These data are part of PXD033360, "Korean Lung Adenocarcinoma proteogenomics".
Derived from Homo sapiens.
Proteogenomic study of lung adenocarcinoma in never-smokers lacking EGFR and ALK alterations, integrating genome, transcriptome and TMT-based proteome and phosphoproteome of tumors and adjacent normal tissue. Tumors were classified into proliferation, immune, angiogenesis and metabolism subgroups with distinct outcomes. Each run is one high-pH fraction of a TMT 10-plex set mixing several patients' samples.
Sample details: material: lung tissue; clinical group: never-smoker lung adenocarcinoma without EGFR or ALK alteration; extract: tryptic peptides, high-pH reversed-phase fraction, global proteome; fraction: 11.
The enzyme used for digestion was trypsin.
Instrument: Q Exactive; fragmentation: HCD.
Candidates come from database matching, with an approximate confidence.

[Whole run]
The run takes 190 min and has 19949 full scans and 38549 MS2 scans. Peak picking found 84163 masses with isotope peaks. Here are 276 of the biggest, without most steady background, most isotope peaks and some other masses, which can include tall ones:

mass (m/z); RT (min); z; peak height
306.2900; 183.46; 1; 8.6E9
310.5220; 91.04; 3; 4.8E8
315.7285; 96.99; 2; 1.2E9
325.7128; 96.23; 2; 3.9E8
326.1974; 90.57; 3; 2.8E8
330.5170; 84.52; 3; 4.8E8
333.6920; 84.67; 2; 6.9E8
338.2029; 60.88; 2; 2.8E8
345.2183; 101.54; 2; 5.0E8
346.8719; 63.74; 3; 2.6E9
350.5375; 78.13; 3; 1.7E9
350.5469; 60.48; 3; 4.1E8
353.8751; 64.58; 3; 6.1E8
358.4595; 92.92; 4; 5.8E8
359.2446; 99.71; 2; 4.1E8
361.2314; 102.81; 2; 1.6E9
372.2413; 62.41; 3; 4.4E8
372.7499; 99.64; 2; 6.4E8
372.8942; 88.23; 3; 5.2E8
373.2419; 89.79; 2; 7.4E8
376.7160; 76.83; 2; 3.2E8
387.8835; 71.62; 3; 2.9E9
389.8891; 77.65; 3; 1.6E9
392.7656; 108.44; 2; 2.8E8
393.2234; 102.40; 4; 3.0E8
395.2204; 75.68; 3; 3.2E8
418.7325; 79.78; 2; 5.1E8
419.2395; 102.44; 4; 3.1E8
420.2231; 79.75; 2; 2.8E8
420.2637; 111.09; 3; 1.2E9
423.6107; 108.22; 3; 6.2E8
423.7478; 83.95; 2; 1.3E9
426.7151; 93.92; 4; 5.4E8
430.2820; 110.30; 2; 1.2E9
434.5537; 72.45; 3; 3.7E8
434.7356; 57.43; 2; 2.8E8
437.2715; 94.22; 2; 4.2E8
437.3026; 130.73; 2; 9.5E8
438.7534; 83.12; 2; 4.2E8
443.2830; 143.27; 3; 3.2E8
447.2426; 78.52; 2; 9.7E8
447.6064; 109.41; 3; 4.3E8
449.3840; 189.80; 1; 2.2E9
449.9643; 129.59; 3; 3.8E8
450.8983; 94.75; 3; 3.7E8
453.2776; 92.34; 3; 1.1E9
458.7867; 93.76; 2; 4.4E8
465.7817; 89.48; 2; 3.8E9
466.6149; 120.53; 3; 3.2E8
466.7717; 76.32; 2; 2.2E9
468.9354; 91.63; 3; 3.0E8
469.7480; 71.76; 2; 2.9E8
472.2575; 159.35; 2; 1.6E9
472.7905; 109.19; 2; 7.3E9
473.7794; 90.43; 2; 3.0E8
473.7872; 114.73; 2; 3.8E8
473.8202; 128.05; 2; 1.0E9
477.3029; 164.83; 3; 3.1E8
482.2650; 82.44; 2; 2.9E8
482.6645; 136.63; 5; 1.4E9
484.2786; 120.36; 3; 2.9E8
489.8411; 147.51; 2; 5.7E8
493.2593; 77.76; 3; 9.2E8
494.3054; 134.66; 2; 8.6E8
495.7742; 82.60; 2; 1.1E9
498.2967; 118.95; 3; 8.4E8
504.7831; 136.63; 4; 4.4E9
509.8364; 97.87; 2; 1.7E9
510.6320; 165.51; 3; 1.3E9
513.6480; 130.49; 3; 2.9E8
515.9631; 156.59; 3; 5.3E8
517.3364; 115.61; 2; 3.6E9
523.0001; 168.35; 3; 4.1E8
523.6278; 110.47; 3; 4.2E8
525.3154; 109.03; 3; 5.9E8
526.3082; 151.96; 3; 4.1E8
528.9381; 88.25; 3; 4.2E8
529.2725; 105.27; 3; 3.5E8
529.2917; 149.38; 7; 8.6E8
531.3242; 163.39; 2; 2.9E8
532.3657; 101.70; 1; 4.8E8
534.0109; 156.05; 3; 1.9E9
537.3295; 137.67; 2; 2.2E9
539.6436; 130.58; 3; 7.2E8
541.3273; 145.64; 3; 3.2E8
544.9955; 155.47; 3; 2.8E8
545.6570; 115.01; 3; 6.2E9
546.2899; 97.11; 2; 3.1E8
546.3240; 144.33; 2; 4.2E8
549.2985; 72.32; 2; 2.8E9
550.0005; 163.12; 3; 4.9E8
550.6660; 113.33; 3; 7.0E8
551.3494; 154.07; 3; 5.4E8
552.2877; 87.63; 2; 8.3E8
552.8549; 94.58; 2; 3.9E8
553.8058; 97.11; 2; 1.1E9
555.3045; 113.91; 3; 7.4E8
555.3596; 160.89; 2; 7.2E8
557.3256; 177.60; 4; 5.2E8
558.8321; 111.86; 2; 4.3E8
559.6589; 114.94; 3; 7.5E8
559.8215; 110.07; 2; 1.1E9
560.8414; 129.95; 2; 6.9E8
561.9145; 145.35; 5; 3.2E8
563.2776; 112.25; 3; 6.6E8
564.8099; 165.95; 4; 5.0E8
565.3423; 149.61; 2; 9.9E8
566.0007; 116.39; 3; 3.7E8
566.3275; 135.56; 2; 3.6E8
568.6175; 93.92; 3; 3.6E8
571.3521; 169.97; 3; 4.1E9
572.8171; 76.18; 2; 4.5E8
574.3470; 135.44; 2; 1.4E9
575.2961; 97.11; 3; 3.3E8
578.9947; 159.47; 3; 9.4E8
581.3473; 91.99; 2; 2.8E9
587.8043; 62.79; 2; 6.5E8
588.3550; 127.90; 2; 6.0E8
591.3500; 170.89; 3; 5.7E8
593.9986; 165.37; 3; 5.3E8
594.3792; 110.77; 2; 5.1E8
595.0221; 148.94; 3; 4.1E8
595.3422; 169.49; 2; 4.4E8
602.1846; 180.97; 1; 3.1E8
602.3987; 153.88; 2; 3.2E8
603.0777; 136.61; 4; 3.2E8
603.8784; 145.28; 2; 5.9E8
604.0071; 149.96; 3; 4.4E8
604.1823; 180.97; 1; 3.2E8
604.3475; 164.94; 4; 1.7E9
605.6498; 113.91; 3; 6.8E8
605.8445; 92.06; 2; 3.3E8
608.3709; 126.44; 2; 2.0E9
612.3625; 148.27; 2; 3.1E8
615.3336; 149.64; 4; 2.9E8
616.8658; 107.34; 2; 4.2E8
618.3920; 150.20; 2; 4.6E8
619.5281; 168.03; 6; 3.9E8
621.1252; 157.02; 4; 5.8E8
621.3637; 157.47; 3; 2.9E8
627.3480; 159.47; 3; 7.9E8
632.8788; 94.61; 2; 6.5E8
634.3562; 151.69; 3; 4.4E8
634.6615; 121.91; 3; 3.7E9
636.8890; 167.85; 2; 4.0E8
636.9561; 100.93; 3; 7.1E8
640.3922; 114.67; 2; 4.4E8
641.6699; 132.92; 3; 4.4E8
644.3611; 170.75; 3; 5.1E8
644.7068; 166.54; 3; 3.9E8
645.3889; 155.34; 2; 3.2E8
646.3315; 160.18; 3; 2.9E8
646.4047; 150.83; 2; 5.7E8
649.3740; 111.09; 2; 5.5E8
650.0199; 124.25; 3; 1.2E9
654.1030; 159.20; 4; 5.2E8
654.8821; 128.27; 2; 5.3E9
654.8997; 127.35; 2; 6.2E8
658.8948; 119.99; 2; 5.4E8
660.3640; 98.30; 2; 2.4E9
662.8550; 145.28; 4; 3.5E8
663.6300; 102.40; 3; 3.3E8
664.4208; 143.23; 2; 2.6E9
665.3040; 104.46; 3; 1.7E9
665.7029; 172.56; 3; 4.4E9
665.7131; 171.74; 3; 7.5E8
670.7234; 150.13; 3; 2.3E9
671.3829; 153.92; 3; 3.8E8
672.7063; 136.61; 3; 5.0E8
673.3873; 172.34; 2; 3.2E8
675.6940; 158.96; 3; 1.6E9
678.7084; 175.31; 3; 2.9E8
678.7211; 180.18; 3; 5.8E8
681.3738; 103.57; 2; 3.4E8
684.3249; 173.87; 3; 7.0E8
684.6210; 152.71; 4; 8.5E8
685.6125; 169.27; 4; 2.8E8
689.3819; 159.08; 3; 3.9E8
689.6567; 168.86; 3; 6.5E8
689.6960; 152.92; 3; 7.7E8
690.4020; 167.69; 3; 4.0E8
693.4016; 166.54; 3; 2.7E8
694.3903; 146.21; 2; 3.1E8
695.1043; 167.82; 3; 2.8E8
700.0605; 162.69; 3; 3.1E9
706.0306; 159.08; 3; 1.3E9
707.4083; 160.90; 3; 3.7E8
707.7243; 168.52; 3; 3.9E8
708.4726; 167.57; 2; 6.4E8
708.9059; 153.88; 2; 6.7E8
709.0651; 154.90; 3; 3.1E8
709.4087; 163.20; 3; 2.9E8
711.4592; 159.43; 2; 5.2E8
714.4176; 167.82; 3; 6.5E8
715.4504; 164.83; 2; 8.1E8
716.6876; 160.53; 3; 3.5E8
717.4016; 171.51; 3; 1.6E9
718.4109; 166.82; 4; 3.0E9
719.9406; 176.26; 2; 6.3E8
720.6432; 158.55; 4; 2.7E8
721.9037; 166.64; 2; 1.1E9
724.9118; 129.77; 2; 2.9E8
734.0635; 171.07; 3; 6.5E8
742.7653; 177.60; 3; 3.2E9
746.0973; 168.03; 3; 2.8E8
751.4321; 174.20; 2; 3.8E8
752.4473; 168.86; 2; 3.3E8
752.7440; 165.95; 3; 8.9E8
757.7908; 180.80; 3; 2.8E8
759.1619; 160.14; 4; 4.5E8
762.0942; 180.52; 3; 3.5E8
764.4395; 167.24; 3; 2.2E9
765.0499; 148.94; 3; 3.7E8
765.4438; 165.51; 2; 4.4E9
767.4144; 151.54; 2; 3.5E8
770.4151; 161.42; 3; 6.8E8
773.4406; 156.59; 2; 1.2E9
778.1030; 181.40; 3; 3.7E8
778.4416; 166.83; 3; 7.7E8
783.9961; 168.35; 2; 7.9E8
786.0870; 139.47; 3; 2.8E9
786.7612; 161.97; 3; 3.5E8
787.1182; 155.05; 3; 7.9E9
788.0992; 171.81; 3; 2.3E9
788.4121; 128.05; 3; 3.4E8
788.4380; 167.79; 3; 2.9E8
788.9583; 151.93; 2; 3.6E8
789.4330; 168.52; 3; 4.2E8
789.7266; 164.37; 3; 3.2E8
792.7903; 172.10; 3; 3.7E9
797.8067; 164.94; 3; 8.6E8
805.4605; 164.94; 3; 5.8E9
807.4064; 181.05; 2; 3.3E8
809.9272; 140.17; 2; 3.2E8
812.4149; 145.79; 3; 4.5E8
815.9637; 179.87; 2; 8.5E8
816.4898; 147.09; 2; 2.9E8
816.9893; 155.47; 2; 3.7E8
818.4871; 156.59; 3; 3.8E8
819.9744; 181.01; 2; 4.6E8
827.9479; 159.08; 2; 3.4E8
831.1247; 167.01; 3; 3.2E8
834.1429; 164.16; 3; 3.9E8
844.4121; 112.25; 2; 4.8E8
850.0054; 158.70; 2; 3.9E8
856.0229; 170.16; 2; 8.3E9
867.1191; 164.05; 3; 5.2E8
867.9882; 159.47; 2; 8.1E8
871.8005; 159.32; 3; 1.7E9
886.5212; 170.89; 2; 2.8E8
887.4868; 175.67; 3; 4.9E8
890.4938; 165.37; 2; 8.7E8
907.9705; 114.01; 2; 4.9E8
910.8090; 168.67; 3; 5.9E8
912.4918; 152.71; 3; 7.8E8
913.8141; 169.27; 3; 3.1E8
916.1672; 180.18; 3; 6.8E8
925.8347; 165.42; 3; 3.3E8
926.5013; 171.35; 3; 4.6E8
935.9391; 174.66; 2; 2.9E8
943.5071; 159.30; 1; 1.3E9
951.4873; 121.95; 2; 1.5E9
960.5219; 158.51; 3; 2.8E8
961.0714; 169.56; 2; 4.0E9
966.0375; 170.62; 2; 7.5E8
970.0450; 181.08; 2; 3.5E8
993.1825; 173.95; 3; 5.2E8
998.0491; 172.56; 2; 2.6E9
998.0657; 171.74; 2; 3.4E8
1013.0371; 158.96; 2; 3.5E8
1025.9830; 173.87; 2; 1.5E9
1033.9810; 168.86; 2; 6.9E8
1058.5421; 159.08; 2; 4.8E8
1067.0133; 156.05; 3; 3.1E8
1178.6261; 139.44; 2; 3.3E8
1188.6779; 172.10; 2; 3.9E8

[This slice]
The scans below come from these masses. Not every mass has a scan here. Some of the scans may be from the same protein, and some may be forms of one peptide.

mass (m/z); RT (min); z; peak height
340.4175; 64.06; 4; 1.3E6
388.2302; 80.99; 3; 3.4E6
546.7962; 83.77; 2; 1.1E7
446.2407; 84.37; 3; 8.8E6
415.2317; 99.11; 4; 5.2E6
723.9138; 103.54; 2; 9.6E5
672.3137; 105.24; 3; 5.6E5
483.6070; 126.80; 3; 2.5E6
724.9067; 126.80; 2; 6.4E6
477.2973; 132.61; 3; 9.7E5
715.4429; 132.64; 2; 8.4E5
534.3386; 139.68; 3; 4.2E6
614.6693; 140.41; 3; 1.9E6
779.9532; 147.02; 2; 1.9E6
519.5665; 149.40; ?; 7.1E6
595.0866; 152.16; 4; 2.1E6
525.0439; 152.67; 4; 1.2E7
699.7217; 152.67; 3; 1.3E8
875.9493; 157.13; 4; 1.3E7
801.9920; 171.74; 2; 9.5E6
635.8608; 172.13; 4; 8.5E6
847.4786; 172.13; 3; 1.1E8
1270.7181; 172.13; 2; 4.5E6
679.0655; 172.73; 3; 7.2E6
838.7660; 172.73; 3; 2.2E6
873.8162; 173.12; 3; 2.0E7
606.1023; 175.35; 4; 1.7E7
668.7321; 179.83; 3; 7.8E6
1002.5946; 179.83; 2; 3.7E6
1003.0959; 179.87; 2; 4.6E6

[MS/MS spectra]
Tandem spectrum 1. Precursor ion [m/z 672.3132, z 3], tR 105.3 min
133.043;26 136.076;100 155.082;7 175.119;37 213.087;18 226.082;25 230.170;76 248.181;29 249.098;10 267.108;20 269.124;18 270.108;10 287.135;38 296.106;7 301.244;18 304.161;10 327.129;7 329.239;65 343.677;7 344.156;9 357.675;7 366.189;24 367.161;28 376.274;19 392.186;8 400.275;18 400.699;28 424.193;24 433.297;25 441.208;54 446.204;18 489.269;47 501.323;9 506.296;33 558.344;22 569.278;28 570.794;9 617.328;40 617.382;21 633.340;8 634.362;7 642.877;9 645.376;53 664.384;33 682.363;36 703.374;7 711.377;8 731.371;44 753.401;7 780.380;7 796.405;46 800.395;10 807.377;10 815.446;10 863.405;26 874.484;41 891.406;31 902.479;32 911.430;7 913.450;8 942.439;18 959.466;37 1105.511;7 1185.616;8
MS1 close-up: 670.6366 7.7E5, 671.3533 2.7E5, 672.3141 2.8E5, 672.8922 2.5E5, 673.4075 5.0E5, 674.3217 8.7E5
Annotated peaks:
ion	m/z
y1 +R	175.119
y2 +E	304.161
y4 +QH	569.278
y5 +L	682.363
y6 +N	796.405
y7 +Y	959.466
b1 +(tmt)-V	329.239
b2 +C(cam)	489.269
b3 +Q	617.328
b4 +N	731.371
b5 +C(cam)	891.406
y2-17	287.135
y3-17	424.193
y7-17	942.439
y8-17	1105.511
a1	301.244
a4	703.374
a5	863.405
int. HE-18	249.098
int. HE	267.108
imm(C(cam))	133.043
imm(Y)	136.076
tag ion	230.170
Peptide: (tmt)-VC(cam)QNC(cam)YYNLQHER isolated at M+2 (0.99)
Protein: WD repeat and FYVE domain-containing protein 3 (WDFY3, Q8IZQ1)

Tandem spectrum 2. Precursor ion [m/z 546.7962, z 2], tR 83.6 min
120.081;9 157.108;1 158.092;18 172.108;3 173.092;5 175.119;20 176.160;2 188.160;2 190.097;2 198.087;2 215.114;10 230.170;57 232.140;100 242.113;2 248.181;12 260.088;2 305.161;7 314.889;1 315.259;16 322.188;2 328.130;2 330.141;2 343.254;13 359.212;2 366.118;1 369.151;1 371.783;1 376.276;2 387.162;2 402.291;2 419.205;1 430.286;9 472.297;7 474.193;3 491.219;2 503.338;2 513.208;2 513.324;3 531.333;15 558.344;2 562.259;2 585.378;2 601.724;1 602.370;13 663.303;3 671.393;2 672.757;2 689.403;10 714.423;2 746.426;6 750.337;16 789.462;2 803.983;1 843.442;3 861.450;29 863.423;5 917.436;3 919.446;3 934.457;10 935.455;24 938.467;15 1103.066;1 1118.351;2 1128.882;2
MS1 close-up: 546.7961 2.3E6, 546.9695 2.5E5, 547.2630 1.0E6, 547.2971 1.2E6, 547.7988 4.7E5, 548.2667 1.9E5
Annotated peaks:
ion	m/z
y1 +R	175.119
y2 +G	232.140
y5 +SGD	491.219
y6 +A	562.259
y7 +T	663.303
y8 +S	750.337
b1 +(tmt)-I	343.254
b2 +S	430.286
b3 +T	531.333
b4 +A	602.370
b5 +S	689.403
b6 +G	746.426
b7 +D	861.450
y1-18	157.108
y1-17	158.092
y2-17	215.114
y3-17	330.141
y4-17	387.162
y5-17	474.193
b3-18	513.324
b5-18	671.393
b7-18	843.442
a1	315.259
a2	402.291
a3	503.338
int. TA	173.092
int. SGD	260.088
tag ion	230.170
Peptide: (tmt)-ISTASGDGR (0.99)
Protein: Guanine nucleotide-binding protein G(s) subunit alpha isoforms short (GNAS, P63092)

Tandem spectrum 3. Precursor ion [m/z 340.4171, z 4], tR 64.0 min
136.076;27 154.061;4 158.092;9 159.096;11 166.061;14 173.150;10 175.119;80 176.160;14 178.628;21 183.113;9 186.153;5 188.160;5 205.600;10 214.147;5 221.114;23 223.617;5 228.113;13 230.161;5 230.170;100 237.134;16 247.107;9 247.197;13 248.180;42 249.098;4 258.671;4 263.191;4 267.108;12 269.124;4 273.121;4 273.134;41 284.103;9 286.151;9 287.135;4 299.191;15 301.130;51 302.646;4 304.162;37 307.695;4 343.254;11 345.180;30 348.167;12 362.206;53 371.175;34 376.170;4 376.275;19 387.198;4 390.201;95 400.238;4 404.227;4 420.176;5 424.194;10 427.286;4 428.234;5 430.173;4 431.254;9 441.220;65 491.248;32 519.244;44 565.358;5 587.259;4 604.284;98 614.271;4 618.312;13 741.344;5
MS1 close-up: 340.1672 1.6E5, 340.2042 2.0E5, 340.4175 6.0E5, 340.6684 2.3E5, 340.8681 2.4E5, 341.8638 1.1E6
Annotated peaks:
ion	m/z
y1 +R	175.119
y2 +E	304.162
y3 +H	441.220
y3^2+	221.114
y4 +Y	604.284
y4^2+	302.646
y5 +H	741.344
y5^2+	371.175
b1 +(tmt)-C(cam)	390.201
b2 +E	519.244
b3 +V	618.312
y1-17	158.092
y2-18	286.151
y2-17	287.135
y3-17	424.194
y4-17	587.259
a1	362.206
a2	491.248
int. VH	237.134
int. HE-18	249.098
int. HE	267.108
int. HY-28	273.134
int. HY	301.130
int. YHE	430.173
imm(Y)	136.076
tag ion	230.170
Peptide: (tmt)-C(cam)EVHYHER (0.99)
Protein: Paxillin (PXN, P49023)

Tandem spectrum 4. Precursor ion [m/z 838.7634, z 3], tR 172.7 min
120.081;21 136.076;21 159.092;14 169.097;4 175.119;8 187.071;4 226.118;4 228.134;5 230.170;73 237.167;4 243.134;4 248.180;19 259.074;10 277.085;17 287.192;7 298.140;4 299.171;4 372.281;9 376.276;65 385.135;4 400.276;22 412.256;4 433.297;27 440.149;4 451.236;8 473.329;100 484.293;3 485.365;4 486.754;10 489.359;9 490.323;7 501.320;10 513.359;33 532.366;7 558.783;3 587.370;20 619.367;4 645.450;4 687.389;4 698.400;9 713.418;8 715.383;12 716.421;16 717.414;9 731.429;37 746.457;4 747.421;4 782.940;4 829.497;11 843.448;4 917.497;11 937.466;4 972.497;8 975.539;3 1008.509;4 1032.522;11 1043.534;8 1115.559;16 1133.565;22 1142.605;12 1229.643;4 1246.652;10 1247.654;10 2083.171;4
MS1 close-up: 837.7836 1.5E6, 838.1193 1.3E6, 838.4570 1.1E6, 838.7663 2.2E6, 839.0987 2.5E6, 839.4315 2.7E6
Annotated peaks:
ion	m/z
y1 +K(tmt)	376.276
y2 +P	473.329
y2^2+	237.167
y3 +N	587.370
y5 +LE	829.497
b1 +(tmt)-G	287.192
b2 +I	400.276
b3 +I	513.359
b4 +W(diox)	731.429
b6 +GE	917.497
b7 +D	1032.522
b8 +T	1133.565
b9 +L	1246.652
y4-18	698.400
y6-17	975.539
b4-18	713.418
b8-18	1115.559
a2	372.281
a3	485.365
int. GE	187.071
int. LE	243.134
int. M(ox)E-18	259.074
int. M(ox)E	277.085
int. M(ox)EY	440.149
imm(Y)	136.076
imm(W)	159.092
tag ion	230.170
b9 isotope	1247.654
Peptide: (tmt)-GIIW(diox)GEDTLM(ox)EYLENPK(tmt) (0.90)
Protein: Cytochrome c (CYCS, P99999)

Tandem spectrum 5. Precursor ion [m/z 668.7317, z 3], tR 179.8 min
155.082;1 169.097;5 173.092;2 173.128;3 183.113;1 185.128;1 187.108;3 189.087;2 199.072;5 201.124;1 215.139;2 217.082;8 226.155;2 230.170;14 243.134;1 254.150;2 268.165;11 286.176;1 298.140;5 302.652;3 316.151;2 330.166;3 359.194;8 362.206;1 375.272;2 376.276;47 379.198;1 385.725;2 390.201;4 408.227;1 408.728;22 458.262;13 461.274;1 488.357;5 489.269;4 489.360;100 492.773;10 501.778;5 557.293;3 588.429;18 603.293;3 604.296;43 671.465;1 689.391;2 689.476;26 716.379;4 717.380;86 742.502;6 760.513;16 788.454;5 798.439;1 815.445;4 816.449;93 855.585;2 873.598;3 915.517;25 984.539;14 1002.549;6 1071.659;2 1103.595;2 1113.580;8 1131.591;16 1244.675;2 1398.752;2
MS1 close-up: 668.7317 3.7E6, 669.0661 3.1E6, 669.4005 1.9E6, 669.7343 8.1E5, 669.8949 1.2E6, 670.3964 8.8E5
Annotated peaks:
ion	m/z
y1 +K(tmt)	376.276
y2 +I	489.360
y3 +V	588.429
y4 +T	689.476
y5 +A	760.513
y6 +L	873.598
b1 +(tmt)-C(cam)	390.201
b2 +V	489.269
b3 +D	604.296
b4 +L	717.380
b5 +V	816.449
b6 +V	915.517
b7 +S	1002.549
b8 +E	1131.591
b9 +L	1244.675
y4-18	671.465
y5-18	742.502
y6-18	855.585
y8-18	1071.659
b5-18	798.439
b7-18	984.539
b8-18	1113.580
b11-18	1398.752
a1	362.206
a2	461.274
a5	788.454
a8	1103.595
int. AT-18	155.082
int. VS-18	169.097
int. AT	173.092
int. TV-28	173.128
int. TV-18	183.113
int. LA	185.128
int. VS	187.108
int. SE-28	189.087
int. SE-18	199.072
int. TV	201.124
int. EL-28	215.139
int. SE	217.082
int. EL	243.134
int. VVS-18	268.165
int. VVS	286.176
int. VSE-18	298.140
int. VSE	316.151
int. SEL	330.166
tag ion	230.170
Peptide: (tmt)-C(cam)VDLVVSELATVIK(tmt) (0.99)
Protein: Isoform 3 of Dynamin-2 (DNM2, P50570-3)

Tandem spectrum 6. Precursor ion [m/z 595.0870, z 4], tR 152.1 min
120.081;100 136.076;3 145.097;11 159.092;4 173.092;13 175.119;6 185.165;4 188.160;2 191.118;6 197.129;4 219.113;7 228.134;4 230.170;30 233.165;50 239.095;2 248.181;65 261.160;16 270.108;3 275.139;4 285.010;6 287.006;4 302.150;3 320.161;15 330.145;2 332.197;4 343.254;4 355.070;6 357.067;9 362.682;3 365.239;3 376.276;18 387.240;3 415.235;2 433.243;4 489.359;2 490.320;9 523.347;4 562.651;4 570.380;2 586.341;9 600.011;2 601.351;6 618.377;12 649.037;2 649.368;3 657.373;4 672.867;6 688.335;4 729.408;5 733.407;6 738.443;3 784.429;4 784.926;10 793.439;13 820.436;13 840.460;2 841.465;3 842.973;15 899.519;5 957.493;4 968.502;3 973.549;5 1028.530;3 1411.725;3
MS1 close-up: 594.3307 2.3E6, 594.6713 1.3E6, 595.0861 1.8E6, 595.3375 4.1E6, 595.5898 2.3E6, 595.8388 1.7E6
Annotated peaks:
ion	m/z
y1 +K(tmt)	376.276
y3 +QN	618.377
y4 +D	733.407
y5 +S	820.436
y6 +H	957.493
y7 +A	1028.530
y12^2+	784.926
b2 +(tmt)-FL	490.320
y3-17	601.351
int. TAF-18	302.150
int. TAF	320.161
int. AFL	332.197
int. LTAF	433.243
imm(F)	120.081
tag ion	230.170
Peptide: (tmt)-FLTAFLVQISAHSDQNK(tmt) (0.95)
Protein: Rho GTPase-activating protein 1 (ARHGAP1, Q07960)

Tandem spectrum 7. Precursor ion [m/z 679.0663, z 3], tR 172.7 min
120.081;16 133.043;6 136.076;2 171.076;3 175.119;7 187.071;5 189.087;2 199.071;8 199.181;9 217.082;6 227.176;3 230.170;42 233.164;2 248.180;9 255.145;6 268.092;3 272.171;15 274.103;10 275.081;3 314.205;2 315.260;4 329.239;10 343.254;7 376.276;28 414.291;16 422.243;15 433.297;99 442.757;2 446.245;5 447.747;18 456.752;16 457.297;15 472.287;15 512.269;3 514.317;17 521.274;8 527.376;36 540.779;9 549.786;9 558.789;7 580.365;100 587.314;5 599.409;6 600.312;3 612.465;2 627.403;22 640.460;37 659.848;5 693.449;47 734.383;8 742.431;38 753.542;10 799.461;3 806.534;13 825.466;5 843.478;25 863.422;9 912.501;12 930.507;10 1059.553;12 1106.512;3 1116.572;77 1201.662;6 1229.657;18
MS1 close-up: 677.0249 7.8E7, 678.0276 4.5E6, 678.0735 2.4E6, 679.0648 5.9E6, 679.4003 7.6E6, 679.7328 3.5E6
Annotated peaks:
ion	m/z
y1 +K(tmt)	376.276
y2 +G	433.297
y3 +F	580.365
y4 +L	693.449
y5 +L	806.534
b1 +(tmt)-V	329.239
b2 +Q	457.297
b3 +G	514.317
b4 +L	627.403
b5 +D	742.431
b6 +T	843.478
b7 +S	930.507
b8 +E	1059.553
b9 +G	1116.572
b10 +L	1229.657
b6-18	825.466
b7-18	912.501
a4	599.409
a10	1201.662
int. TS-18	171.076
int. EG	187.071
int. TS	189.087
int. DT-18	199.071
int. LL-28	199.181
int. DT	217.082
int. LL	227.176
int. SEG	274.103
imm(F)	120.081
tag ion	230.170
Peptide: (tmt)-VQGLDTSEGLLLFGK(tmt) (0.99)
Protein: WD repeat and FYVE domain-containing protein 3 (WDFY3, Q8IZQ1)

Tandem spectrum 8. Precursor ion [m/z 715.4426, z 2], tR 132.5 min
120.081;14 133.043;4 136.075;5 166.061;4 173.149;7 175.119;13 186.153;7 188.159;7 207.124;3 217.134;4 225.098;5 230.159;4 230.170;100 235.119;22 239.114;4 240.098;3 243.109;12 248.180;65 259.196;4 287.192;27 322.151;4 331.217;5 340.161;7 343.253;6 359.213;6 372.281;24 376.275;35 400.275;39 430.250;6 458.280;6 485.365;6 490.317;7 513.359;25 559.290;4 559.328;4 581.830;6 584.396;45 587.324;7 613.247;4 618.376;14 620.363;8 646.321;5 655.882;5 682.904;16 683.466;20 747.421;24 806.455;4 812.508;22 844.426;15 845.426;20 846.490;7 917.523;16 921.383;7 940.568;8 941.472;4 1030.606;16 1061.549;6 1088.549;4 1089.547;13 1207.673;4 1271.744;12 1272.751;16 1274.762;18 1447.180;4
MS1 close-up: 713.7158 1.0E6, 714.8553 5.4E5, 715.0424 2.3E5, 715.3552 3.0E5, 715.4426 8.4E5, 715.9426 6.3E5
Annotated peaks:
ion	m/z
y1 +K(tmt)	376.275
y2 +N	490.317
y3 +Q	618.376
y4 +E	747.421
y5 +V	846.490
y6 +A	917.523
y7 +L	1030.606
b1 +(tmt)-G	287.192
b2 +I	400.275
b3 +L	513.359
b4 +A	584.396
b5 +V	683.466
b6 +E	812.508
b7 +Q	940.568
a1	259.196
a2	372.281
a3	485.365
tag ion	230.170
Peptide: (tmt)-GILAVEQNK(tmt) (0.99)
Protein: WD repeat and FYVE domain-containing protein 3 (WDFY3, Q8IZQ1)

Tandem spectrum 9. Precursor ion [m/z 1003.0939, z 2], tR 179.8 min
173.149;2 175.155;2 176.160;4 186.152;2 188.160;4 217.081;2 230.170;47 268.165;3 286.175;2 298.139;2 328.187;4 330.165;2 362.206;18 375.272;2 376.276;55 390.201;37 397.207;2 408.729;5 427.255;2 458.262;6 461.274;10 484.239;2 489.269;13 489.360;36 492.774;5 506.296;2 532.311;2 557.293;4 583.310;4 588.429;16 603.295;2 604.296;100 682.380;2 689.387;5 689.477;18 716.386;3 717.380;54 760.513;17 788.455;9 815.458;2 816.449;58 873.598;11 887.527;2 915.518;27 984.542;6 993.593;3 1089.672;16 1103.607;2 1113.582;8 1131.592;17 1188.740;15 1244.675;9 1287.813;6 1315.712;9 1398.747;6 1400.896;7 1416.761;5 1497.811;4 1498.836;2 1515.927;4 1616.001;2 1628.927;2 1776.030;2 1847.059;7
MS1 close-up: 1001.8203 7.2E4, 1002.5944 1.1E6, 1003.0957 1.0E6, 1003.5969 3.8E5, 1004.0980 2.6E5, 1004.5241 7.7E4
Annotated peaks:
ion	m/z
y1 +K(tmt)	376.276
y2 +I	489.360
y3 +V	588.429
y4 +T	689.477
y5 +A	760.513
y6 +L	873.598
y8 +SE	1089.672
y9 +V	1188.740
y10 +V	1287.813
y11 +L	1400.896
y12 +D	1515.927
b1 +(tmt)-C(cam)	390.201
b2 +V	489.269
b3 +D	604.296
b4 +L	717.380
b5 +V	816.449
b6 +V	915.518
b8 +SE	1131.592
b9 +L	1244.675
b10 +A	1315.712
b11 +T	1416.761
b13 +VI	1628.927
b7-18	984.542
b8-18	1113.582
b11-18	1398.747
b12-18	1497.811
a1	362.206
a2	461.274
a4	689.387
a5	788.455
a6	887.527
p-18^2+	993.593
int. SE	217.081
int. VVS-18	268.165
int. VVS	286.175
int. VDL	328.187
int. SEL	330.165
int. VDLV	427.255
tag ion	230.170
Peptide: (tmt)-C(cam)VDLVVSELATVIK(tmt) isolated at M+1 (0.99)
Protein: Isoform 3 of Dynamin-2 (DNM2, P50570-3)

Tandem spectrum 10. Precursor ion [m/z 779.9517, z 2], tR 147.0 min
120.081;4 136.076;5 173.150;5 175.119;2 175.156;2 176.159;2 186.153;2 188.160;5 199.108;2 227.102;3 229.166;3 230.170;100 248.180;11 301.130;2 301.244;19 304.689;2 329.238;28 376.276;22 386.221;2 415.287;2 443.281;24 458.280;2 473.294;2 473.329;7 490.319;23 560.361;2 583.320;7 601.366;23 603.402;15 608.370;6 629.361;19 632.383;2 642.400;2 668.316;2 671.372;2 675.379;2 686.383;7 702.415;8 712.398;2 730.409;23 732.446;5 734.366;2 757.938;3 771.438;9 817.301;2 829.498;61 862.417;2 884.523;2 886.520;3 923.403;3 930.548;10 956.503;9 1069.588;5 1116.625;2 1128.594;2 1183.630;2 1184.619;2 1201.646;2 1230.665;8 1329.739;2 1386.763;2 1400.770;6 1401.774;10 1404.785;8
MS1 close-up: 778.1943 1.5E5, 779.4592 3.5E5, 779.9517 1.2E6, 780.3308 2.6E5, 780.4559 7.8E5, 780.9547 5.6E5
Annotated peaks:
ion	m/z
y1 +K(tmt)	376.276
y2 +N	490.319
y3 +I	603.402
y4 +E	732.446
y5 +P	829.498
y6 +T	930.548
y7 +W	1116.625
y8 +N	1230.665
b1 +(tmt)-V	329.238
b2 +N	443.281
b3 +W	629.361
b4 +T	730.409
b6 +PE	956.503
b7 +I	1069.588
b8 +N	1183.630
y2-17	473.294
b4-18	712.398
a1	301.244
a2	415.287
a3	601.366
a4	702.415
p-17^2+	771.438
int. TP	199.108
int. PE	227.102
int. NW	301.130
tag ion	230.170
Peptide: (tmt)-VNWTPEINK(tmt) (0.99)
Protein: Structural maintenance of chromosomes flexible hinge domain-containing protein 1 (SMCHD1, A6NHR9)

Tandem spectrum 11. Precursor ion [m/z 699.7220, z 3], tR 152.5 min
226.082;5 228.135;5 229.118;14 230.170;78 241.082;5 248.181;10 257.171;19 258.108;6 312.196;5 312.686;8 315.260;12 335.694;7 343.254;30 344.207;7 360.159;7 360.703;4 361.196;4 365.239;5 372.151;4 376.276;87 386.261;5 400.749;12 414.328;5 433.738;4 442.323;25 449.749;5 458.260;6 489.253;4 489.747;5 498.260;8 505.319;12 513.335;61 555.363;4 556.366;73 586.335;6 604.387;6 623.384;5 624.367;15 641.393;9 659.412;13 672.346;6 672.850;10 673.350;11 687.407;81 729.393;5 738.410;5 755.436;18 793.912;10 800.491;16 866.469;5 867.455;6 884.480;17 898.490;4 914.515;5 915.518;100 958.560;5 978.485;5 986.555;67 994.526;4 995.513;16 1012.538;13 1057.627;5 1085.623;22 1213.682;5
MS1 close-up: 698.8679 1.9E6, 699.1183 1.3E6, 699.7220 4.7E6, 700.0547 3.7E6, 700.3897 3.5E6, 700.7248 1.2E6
Annotated peaks:
ion	m/z
y1 +K(tmt)	376.276
y2 +H	513.335
y2^2+	257.171
y3 +Q	641.393
y4 +N	755.436
y5 +E	884.480
y6 +Q	1012.538
b1 +(tmt)-L	343.254
b2 +V	442.323
b3 +N	556.366
b4 +M	687.407
b5 +L	800.491
b6 +D	915.518
b7 +A	986.555
b8 +V	1085.623
b9 +Q	1213.682
y3-18	623.384
y3-17	624.367
y3-17^2+	312.686
y4-17	738.410
y5-18	866.469
y5-17	867.455
y5-18^2+	433.738
y6-18	994.526
y6-17	995.513
y6-17^2+	498.260
b6-17	898.490
a1	315.260
a2	414.328
a4	659.412
a7	958.560
a8	1057.627
int. VQ	228.135
int. LD	229.118
int. QE	258.108
int. MLD	360.159
int. QEN	372.151
tag ion	230.170
Peptide: (tmt)-LVNMLDAVQENQHK(tmt) (0.99)
Protein: Caveolae-associated protein 2 (CAVIN2, O95810)

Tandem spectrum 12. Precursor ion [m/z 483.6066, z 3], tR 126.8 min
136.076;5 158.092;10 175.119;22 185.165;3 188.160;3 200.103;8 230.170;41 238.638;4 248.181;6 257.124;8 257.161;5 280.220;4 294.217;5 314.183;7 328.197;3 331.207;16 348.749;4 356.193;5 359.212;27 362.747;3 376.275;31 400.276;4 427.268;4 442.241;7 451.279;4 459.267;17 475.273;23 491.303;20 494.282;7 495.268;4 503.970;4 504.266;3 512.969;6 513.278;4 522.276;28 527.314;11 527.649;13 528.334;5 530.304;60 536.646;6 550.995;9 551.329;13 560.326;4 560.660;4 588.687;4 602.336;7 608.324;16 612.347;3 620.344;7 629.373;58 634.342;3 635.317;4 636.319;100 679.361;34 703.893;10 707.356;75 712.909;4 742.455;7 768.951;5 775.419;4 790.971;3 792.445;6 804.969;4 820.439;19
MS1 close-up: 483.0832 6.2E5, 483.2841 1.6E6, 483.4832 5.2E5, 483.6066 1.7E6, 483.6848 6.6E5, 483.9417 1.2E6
Annotated peaks:
ion	m/z
y1 +R	175.119
y3 +GV	331.207
y4 +Q	459.267
y5 +A	530.304
y6 +V	629.373
y7 +L	742.455
b1 +(tmt)-E	359.212
b2 +Y	522.276
b3 +N	636.319
b4 +A	707.356
b5 +L	820.439
y1-17	158.092
y2-17	257.161
y3-17	314.183
y4-17	442.241
y5-17	513.278
y6-17	612.347
b2-18	504.266
a2	494.282
a3	608.324
a4	679.361
a5	792.445
int. AQ	200.103
int. AQG	257.124
int. VAQG	356.193
imm(Y)	136.076
tag ion	230.170
Peptide: (tmt)-EYNALVAQGVR (0.99)
Protein: Mth938 domain-containing protein (AAMDC, Q9H7C9)

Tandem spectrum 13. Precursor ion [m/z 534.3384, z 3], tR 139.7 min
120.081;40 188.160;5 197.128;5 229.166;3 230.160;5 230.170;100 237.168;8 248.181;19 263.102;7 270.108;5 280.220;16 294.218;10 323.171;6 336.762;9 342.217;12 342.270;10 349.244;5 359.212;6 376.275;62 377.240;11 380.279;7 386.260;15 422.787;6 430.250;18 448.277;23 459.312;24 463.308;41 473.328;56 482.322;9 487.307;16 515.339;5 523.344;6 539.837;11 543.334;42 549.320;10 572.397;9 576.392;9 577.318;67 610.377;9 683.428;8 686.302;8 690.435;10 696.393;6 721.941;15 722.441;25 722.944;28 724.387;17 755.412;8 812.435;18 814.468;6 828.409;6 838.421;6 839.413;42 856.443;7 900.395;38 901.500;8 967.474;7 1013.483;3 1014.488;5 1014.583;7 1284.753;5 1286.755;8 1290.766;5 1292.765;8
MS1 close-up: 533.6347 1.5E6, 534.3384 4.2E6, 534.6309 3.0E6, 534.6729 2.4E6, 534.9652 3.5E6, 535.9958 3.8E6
Annotated peaks:
ion	m/z
y1 +K(tmt)	376.275
y2 +F	523.344
y3 +S	610.377
y5 +GF	814.468
y6 +S	901.500
y7 +L	1014.583
b1^2+ +(tmt)-K(tmt)	294.218
b4^2+ +LSG	422.787
b6^2+ +FS	539.837
imm(F)	120.081
tag ion	230.170
Peptide: (tmt)-K(tmt)LSGFSFK(tmt) (0.99)
Protein: Myristoylated alanine-rich C-kinase substrate (MARCKS, P29966)

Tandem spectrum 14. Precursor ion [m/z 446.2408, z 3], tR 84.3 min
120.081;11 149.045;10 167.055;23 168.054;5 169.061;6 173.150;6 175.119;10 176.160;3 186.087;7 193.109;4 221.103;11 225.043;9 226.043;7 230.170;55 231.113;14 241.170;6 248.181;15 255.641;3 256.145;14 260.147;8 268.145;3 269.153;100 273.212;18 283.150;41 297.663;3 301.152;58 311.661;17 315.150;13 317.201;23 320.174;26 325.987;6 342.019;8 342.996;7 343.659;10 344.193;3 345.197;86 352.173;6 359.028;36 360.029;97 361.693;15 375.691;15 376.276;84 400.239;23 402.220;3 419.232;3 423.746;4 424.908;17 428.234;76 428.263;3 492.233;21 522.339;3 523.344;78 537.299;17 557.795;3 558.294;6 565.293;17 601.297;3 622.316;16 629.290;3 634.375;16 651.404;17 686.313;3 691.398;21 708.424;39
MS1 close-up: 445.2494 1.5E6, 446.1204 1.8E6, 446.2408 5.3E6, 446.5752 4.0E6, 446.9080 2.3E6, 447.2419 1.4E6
Annotated peaks:
ion	m/z
y1 +K(tmt)	376.276
y2 +F	523.344
y3 +Q	651.404
y4 +G	708.424
b1 +(tmt)-D	345.197
b2 +M(ox)	492.233
b3 +H	629.290
b3^2+	315.150
b4 +G	686.313
b4^2+	343.659
y3-17	634.375
y4-17	691.398
b2-64	428.234
b3-64	565.293
b4-64	622.316
a1	317.201
a3	601.297
p-64^3+	424.908
imm(F)	120.081
tag ion	230.170
Peptide: (tmt)-DM(ox)HGQFK(tmt) (0.99)
Protein: Protein transport protein Sec23A (SEC23A, Q15436)

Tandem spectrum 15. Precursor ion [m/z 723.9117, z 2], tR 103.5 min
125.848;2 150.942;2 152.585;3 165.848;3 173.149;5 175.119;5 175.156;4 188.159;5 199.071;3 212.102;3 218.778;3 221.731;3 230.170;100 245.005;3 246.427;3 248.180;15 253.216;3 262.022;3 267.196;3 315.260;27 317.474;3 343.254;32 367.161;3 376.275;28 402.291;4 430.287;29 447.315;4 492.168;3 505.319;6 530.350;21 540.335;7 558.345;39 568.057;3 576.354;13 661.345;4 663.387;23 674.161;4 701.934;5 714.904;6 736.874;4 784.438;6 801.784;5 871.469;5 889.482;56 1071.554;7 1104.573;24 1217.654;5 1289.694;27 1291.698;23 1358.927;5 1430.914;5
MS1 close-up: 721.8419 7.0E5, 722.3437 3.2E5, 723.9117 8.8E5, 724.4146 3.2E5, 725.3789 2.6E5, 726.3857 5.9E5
Annotated peaks:
ion	m/z
y1 +K(tmt)	376.275
y2 +E	505.319
y3 +A	576.354
y4 +S	663.387
y6 +PE	889.482
y8 +SQ	1104.573
b1 +(tmt)-L	343.254
b2 +S	430.287
b3 +Q	558.345
b5 +PE	784.438
b6 +S	871.469
b8 +AE	1071.554
b3-18	540.335
a1	315.260
a2	402.291
a3	530.350
p-18^2+	714.904
tag ion	230.170
Peptide: (tmt)-LSQPESAEK(tmt) (0.99)
Protein: Apoptotic chromatin condensation inducer in the nucleus (ACIN1, Q9UKV3)

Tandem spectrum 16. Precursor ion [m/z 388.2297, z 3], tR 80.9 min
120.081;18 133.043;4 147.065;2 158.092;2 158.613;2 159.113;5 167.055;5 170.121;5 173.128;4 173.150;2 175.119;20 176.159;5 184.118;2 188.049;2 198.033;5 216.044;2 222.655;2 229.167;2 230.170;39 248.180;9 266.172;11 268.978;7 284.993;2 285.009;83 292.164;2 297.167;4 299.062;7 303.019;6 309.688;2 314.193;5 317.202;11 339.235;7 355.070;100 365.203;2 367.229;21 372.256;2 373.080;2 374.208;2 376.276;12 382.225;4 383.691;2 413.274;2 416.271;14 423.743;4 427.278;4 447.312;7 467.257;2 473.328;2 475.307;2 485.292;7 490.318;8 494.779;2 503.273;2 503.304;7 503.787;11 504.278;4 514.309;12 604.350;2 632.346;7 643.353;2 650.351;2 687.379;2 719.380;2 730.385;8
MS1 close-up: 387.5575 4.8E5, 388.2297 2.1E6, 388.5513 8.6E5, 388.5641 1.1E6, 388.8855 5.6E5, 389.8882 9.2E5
Annotated peaks:
ion	m/z
y1 +R	175.119
y3^2+ +LR	222.655
y4^2+ +S	266.172
y6^2+ +SE	374.208
y7^2+ +V	423.743
b1 +(tmt)-S	317.202
b2 +V	416.271
b3 +S	503.304
b4 +E	632.346
b5 +S	719.380
y1-17	158.092
y2-17	314.193
y3-17	427.278
y4-17	514.309
y5-17	643.353
y6-17	730.385
y6-18^2+	365.203
b3-18	485.292
a3	475.307
a4	604.350
p-18^3+	382.225
tag ion	230.170
Peptide: (tmt)-SVSESLRR (0.99)
Protein: Nipped-B-like protein (NIPBL, Q6KC79)

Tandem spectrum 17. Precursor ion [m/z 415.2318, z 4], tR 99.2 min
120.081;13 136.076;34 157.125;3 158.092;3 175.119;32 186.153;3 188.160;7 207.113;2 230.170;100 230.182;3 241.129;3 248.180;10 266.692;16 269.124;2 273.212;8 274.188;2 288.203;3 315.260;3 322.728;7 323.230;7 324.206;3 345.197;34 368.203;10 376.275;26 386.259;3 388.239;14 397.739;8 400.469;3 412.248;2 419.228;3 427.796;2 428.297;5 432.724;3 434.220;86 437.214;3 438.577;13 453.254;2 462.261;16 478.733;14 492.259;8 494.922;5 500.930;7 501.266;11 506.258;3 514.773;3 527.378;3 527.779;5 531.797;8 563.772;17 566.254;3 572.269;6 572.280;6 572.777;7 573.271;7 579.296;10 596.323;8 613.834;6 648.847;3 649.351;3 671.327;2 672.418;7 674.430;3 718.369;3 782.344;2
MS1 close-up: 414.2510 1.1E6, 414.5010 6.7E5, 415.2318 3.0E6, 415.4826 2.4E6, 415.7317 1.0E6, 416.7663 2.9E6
Annotated peaks:
ion	m/z
y1 +K(tmt)	376.275
y2^2+ +R	266.692
y3^2+ +D	324.206
y4^2+ +F	397.739
y5^2+ +E	462.261
y8^3+ +AYR	438.577
b1 +(tmt)-D	345.197
b3 +AY	579.296
b4^2+ +R	368.203
b5^2+ +E	432.724
b6^2+ +F	506.258
b7^2+ +D	563.772
y5-18^2+	453.254
y6-17^2+	531.797
y8-17^2+	648.847
b4-17	718.369
a2	388.239
imm(F)	120.081
imm(Y)	136.076
tag ion	230.170
y8-17^2+ isotope	649.351
Peptide: (tmt)-DAYREFDRK(tmt) (0.99)
Protein: Rho GTPase-activating protein 1 (ARHGAP1, Q07960)

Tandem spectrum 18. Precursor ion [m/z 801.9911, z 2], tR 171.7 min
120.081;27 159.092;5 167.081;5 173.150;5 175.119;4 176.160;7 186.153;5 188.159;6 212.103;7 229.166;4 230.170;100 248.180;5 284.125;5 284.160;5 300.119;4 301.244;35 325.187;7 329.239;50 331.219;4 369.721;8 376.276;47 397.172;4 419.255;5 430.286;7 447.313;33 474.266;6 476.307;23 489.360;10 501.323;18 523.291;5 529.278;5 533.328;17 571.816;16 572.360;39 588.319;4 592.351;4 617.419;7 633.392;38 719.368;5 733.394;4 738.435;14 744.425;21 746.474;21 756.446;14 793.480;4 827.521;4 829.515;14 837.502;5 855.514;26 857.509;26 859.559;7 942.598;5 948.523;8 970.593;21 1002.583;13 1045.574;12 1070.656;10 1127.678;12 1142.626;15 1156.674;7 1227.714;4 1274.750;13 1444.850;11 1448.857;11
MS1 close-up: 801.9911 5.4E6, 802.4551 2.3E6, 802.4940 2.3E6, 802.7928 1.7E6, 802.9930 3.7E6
Annotated peaks:
ion	m/z
y1 +K(tmt)	376.276
y2 +A	447.313
y3 +W	633.392
y4 +L	746.474
y5 +L	859.559
y5^2+	430.286
y7 +PN	1070.656
y8 +G	1127.678
y9 +F	1274.750
b1 +(tmt)-V	329.239
b2 +F	476.307
b3 +G	533.328
b5 +PN	744.425
b6 +L	857.509
b7 +L	970.593
b8 +W	1156.674
b9 +A	1227.714
a1	301.244
a6	829.515
a7	942.598
p-17^2+	793.480
int. PN	212.103
int. PNL	325.187
imm(F)	120.081
imm(W)	159.092
tag ion	230.170
Peptide: (tmt)-VFGPNLLWAK(tmt) (0.99)
Protein: Rho GTPase-activating protein 1 (ARHGAP1, Q07960)

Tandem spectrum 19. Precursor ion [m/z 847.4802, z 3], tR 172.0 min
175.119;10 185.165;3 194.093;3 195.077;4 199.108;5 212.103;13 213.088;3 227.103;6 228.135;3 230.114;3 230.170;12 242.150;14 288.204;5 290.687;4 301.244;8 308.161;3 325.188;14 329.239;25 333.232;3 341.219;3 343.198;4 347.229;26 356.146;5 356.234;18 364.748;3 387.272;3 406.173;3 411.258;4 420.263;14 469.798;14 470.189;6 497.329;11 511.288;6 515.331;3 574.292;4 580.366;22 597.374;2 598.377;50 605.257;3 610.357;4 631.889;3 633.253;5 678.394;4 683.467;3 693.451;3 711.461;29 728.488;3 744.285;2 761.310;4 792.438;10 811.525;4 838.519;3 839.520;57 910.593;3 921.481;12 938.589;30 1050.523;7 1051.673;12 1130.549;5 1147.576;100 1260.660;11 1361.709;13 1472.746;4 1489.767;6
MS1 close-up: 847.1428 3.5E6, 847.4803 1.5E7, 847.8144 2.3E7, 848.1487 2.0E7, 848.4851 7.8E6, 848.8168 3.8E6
Annotated peaks:
ion	m/z
y1 +R	175.119
y2 +L	288.204
y3 +V	387.272
y4 +Q	515.331
y5 +Y	678.394
y6 +N	792.438
y7 +E	921.481
y8 +E	1050.523
y9 +P	1147.576
y9^2+	574.292
y10 +L	1260.660
y11 +T	1361.709
y12 +Q	1489.767
b1 +(tmt)-V	329.239
b3 +PA	497.329
b4 +T	598.377
b5 +L	711.461
b6 +Q	839.520
b7 +V	938.589
b8 +L	1051.673
y9-17	1130.549
y12-17	1472.746
b4-18	580.366
b5-18	693.451
a1	301.244
a5	683.467
a6	811.525
a7	910.593
int. PE-28	199.108
int. QT-18	212.103
int. PE	227.103
int. QV	228.135
int. QT	230.114
int. LQ	242.150
int. TLQ-18	325.188
int. LQV	341.219
int. TLQ	343.198
int. PEE	356.146
int. NYQ	406.173
int. PEEN	470.189
int. PATLQ	511.288
int. PATLQV	610.357
int. PEENY	633.253
int. PEENYQ	761.310
tag ion	230.170
Peptide: (tmt)-VPATLQVLQTLPEENYQVLR (0.99)
Protein: Rho GTPase-activating protein 1 (ARHGAP1, Q07960)

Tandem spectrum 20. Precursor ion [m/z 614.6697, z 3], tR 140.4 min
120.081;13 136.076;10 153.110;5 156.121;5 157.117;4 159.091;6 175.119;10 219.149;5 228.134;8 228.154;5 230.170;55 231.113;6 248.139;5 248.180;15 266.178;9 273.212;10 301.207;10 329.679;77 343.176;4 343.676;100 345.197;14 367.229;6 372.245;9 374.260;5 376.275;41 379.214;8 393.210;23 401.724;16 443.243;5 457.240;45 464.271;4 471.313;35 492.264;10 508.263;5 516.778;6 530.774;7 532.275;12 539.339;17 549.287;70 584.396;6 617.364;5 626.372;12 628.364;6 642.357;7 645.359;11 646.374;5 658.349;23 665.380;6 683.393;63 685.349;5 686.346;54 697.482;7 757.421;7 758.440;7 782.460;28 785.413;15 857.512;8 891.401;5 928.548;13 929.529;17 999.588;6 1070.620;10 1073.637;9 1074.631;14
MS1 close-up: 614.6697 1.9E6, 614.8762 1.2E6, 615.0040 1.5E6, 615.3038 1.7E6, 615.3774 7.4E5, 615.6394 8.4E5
Annotated peaks:
ion	m/z
y1 +K(tmt)	376.275
y2 +Y	539.339
y3 +S	626.372
y4 +G	683.393
y5 +V	782.460
y6 +F	929.529
b1 +(tmt)-D	345.197
b2 +F	492.264
b3 +G	549.287
b4 +H	686.346
b4^2+	343.676
b5 +V	785.413
b5^2+	393.210
b6^2+ +Q	457.240
b7^2+ +F	530.774
y4-18	665.380
a2	464.271
a4	658.349
a5	757.421
int. VQ	228.134
imm(F)	120.081
imm(Y)	136.076
tag ion	230.170
Peptide: (tmt)-DFGHVQFVGSYK(tmt) (0.99)
Protein: EGF-like repeat and discoidin I-like domain-containing protein 3 (EDIL3, O43854)

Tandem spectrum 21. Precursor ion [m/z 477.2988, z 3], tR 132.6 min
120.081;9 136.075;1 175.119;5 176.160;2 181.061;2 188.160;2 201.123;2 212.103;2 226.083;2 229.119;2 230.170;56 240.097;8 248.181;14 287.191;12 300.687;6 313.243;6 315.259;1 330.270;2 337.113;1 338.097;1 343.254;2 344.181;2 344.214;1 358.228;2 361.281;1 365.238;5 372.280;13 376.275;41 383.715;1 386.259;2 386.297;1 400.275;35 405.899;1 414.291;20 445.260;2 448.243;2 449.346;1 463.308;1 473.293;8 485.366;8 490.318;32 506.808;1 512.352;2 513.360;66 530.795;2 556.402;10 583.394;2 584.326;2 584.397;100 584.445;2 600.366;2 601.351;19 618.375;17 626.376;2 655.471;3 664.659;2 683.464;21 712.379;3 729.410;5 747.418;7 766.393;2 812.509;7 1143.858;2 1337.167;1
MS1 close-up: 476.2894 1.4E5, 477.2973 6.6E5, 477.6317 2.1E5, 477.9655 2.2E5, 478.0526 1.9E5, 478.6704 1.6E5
The same neutral mass as scan 8, at another charge and at about the same time. Recurring here: that scan's b3, b4, b5, b6, y1, y2, y3 and y4.
Annotated peaks:
ion	m/z
y1 +K(tmt)	376.275
y2 +N	490.318
y3 +Q	618.375
y4 +E	747.418
b1 +(tmt)-G	287.191
b2 +I	400.275
b3 +L	513.360
b4 +A	584.397
b5 +V	683.464
b6 +E	812.509
y2-17	473.293
y3-18	600.366
y3-17	601.351
y4-18	729.410
y7-18^2+	506.808
a2	372.280
a3	485.366
a4	556.402
a5	655.471
int. VE-28	201.123
int. VE	229.119
tag ion	230.170
Peptide: (tmt)-GILAVEQNK(tmt) (0.99)
Protein: WD repeat and FYVE domain-containing protein 3 (WDFY3, Q8IZQ1)

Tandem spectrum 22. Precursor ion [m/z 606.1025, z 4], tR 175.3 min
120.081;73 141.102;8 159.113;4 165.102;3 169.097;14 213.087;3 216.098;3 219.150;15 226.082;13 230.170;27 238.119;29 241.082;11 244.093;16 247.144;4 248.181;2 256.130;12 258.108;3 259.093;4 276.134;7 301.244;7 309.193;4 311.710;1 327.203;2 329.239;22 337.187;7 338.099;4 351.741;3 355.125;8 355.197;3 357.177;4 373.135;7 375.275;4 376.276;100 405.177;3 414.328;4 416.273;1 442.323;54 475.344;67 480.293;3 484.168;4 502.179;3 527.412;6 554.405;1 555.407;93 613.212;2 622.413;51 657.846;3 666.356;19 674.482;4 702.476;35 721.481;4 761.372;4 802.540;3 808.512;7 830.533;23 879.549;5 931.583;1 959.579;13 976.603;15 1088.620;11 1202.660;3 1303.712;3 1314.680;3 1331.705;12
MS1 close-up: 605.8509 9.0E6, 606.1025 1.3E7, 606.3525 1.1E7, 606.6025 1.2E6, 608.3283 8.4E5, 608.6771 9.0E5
Annotated peaks:
ion	m/z
y1 +K(tmt)	376.276
y2 +V	475.344
y3 +F	622.413
y3^2+	311.710
y4 +V	721.481
y5 +S	808.512
y6 +A	879.549
y7 +P	976.603
b1 +(tmt)-V	329.239
b2 +L	442.323
b3 +I	555.407
b4 +F	702.476
b5 +Q	830.533
b6 +E	959.579
b7 +E	1088.620
b8 +N	1202.660
b9 +E	1331.705
y7-17^2+	480.293
b9-17	1314.680
a1	301.244
a2	414.328
a3	527.412
a4	674.482
a5	802.540
a6	931.583
a9	1303.712
int. PA-28	141.102
int. PA	169.097
int. EN-28	216.098
int. VF-28	219.150
int. EN-18	226.082
int. PAS-18	238.119
int. EE-18	241.082
int. EN	244.093
int. VF	247.144
int. PAS	256.130
int. QE	258.108
int. EE	259.093
int. FQ	276.134
int. EEN-18	355.125
int. PASV	355.197
int. NEI	357.177
int. EEN	373.135
int. FQE	405.177
int. EENE	502.179
imm(F)	120.081
tag ion	230.170
Peptide: (tmt)-VLIFQEENEIPASVFVK(tmt) isolated at M+1 (0.99)
Protein: Caveolae-associated protein 2 (CAVIN2, O95810)

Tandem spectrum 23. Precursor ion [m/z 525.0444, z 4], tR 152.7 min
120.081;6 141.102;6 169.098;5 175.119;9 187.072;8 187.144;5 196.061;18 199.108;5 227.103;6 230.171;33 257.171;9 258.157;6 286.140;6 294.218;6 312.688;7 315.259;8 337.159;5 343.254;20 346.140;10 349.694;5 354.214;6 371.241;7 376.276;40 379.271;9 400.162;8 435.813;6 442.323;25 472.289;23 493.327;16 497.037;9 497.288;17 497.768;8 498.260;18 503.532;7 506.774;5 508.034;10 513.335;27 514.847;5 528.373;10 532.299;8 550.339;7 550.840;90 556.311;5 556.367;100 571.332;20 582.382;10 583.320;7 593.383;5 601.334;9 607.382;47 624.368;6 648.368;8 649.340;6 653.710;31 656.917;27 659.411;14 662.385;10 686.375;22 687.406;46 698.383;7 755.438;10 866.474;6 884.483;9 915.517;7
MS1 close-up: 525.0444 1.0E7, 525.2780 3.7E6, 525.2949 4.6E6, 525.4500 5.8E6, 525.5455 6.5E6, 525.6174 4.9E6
The same neutral mass as scan 11, in a different charge state and at about the same time. The peaks in common include scan 11's b3, b4, b6, y1, y2, y2^2+, y4 and y5.
Annotated peaks:
ion	m/z
y1 +K(tmt)	376.276
y2 +H	513.335
y2^2+	257.171
y4 +NQ	755.438
y5 +E	884.483
y6^2+ +Q	506.774
y7^2+ +V	556.311
y9^2+ +DA	649.340
b1 +(tmt)-L	343.254
b2 +V	442.323
b3 +N	556.367
b4 +M	687.406
b6 +LD	915.517
y3-17	624.368
y3-17^2+	312.688
y5-18	866.474
y6-18^2+	497.768
y6-17^2+	498.260
a1	315.259
a3	528.373
a4	659.411
int. DAV	286.140
tag ion	230.171
Peptide: (tmt)-LVNMLDAVQENQHK(tmt) (0.99)
Protein: Caveolae-associated protein 2 (CAVIN2, O95810)

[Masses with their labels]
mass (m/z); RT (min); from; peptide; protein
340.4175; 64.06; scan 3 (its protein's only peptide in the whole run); (tmt)-C(cam)EVHYHER; PXN (rests on one peptide)
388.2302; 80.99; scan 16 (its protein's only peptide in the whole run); (tmt)-SVSESLRR; NIPBL (rests on one peptide)
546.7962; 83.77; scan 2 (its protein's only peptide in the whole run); (tmt)-ISTASGDGR; GNAS (rests on one peptide)
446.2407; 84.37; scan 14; (tmt)-DM(ox)HGQFK(tmt); SEC23A
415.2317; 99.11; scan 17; (tmt)-DAYREFDRK(tmt); ARHGAP1
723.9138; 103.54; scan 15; (tmt)-LSQPESAEK(tmt); ACIN1
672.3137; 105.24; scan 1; (tmt)-VC(cam)QNC(cam)YYNLQHER isolated at M+2; WDFY3
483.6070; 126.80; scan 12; (tmt)-EYNALVAQGVR; AAMDC
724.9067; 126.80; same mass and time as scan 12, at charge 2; (tmt)-EYNALVAQGVR; AAMDC
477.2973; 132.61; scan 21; (tmt)-GILAVEQNK(tmt); WDFY3
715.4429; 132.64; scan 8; (tmt)-GILAVEQNK(tmt); WDFY3
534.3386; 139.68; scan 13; (tmt)-K(tmt)LSGFSFK(tmt); MARCKS
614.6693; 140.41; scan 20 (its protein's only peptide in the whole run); (tmt)-DFGHVQFVGSYK(tmt); EDIL3 (rests on one peptide)
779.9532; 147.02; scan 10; (tmt)-VNWTPEINK(tmt); SMCHD1
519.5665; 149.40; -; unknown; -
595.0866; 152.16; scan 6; (tmt)-FLTAFLVQISAHSDQNK(tmt); ARHGAP1
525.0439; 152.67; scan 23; (tmt)-LVNMLDAVQENQHK(tmt); CAVIN2
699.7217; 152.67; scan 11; (tmt)-LVNMLDAVQENQHK(tmt); CAVIN2
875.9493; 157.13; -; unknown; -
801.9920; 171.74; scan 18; (tmt)-VFGPNLLWAK(tmt); ARHGAP1
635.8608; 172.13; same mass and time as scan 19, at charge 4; (tmt)-VPATLQVLQTLPEENYQVLR; ARHGAP1
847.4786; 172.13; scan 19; (tmt)-VPATLQVLQTLPEENYQVLR; ARHGAP1
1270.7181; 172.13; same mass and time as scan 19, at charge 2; (tmt)-VPATLQVLQTLPEENYQVLR; ARHGAP1
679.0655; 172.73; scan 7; (tmt)-VQGLDTSEGLLLFGK(tmt); WDFY3
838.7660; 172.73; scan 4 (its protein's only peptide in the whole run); (tmt)-GIIW(diox)GEDTLM(ox)EYLENPK(tmt); CYCS (rests on one peptide)
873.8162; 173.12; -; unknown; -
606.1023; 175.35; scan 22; (tmt)-VLIFQEENEIPASVFVK(tmt) isolated at M+1; CAVIN2
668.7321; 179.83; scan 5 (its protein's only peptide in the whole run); (tmt)-C(cam)VDLVVSELATVIK(tmt); DNM2 (rests on one peptide)
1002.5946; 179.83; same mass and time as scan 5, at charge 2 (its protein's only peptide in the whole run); (tmt)-C(cam)VDLVVSELATVIK(tmt); DNM2 (rests on one peptide)
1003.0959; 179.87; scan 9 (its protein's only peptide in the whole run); (tmt)-C(cam)VDLVVSELATVIK(tmt) isolated at M+1; DNM2 (rests on one peptide)

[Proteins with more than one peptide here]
- Scans 1, 7, 8 and 21: 3 peptides of WD repeat and FYVE domain-containing protein 3 (WDFY3, Q8IZQ1). These scans cover residues 2545-2559, 3031-3039 and 3505-3517 of its 3526 residues.
- Scans 6, 17, 18 and 19: 4 peptides of Rho GTPase-activating protein 1 (ARHGAP1, Q07960). These scans cover residues 142-150, 350-386 and 395-404 of its 439 residues.
- Scans 11, 22 and 23: 2 peptides of Caveolae-associated protein 2 (CAVIN2, O95810). These scans cover residues 65-78 and 157-173 of its 425 residues.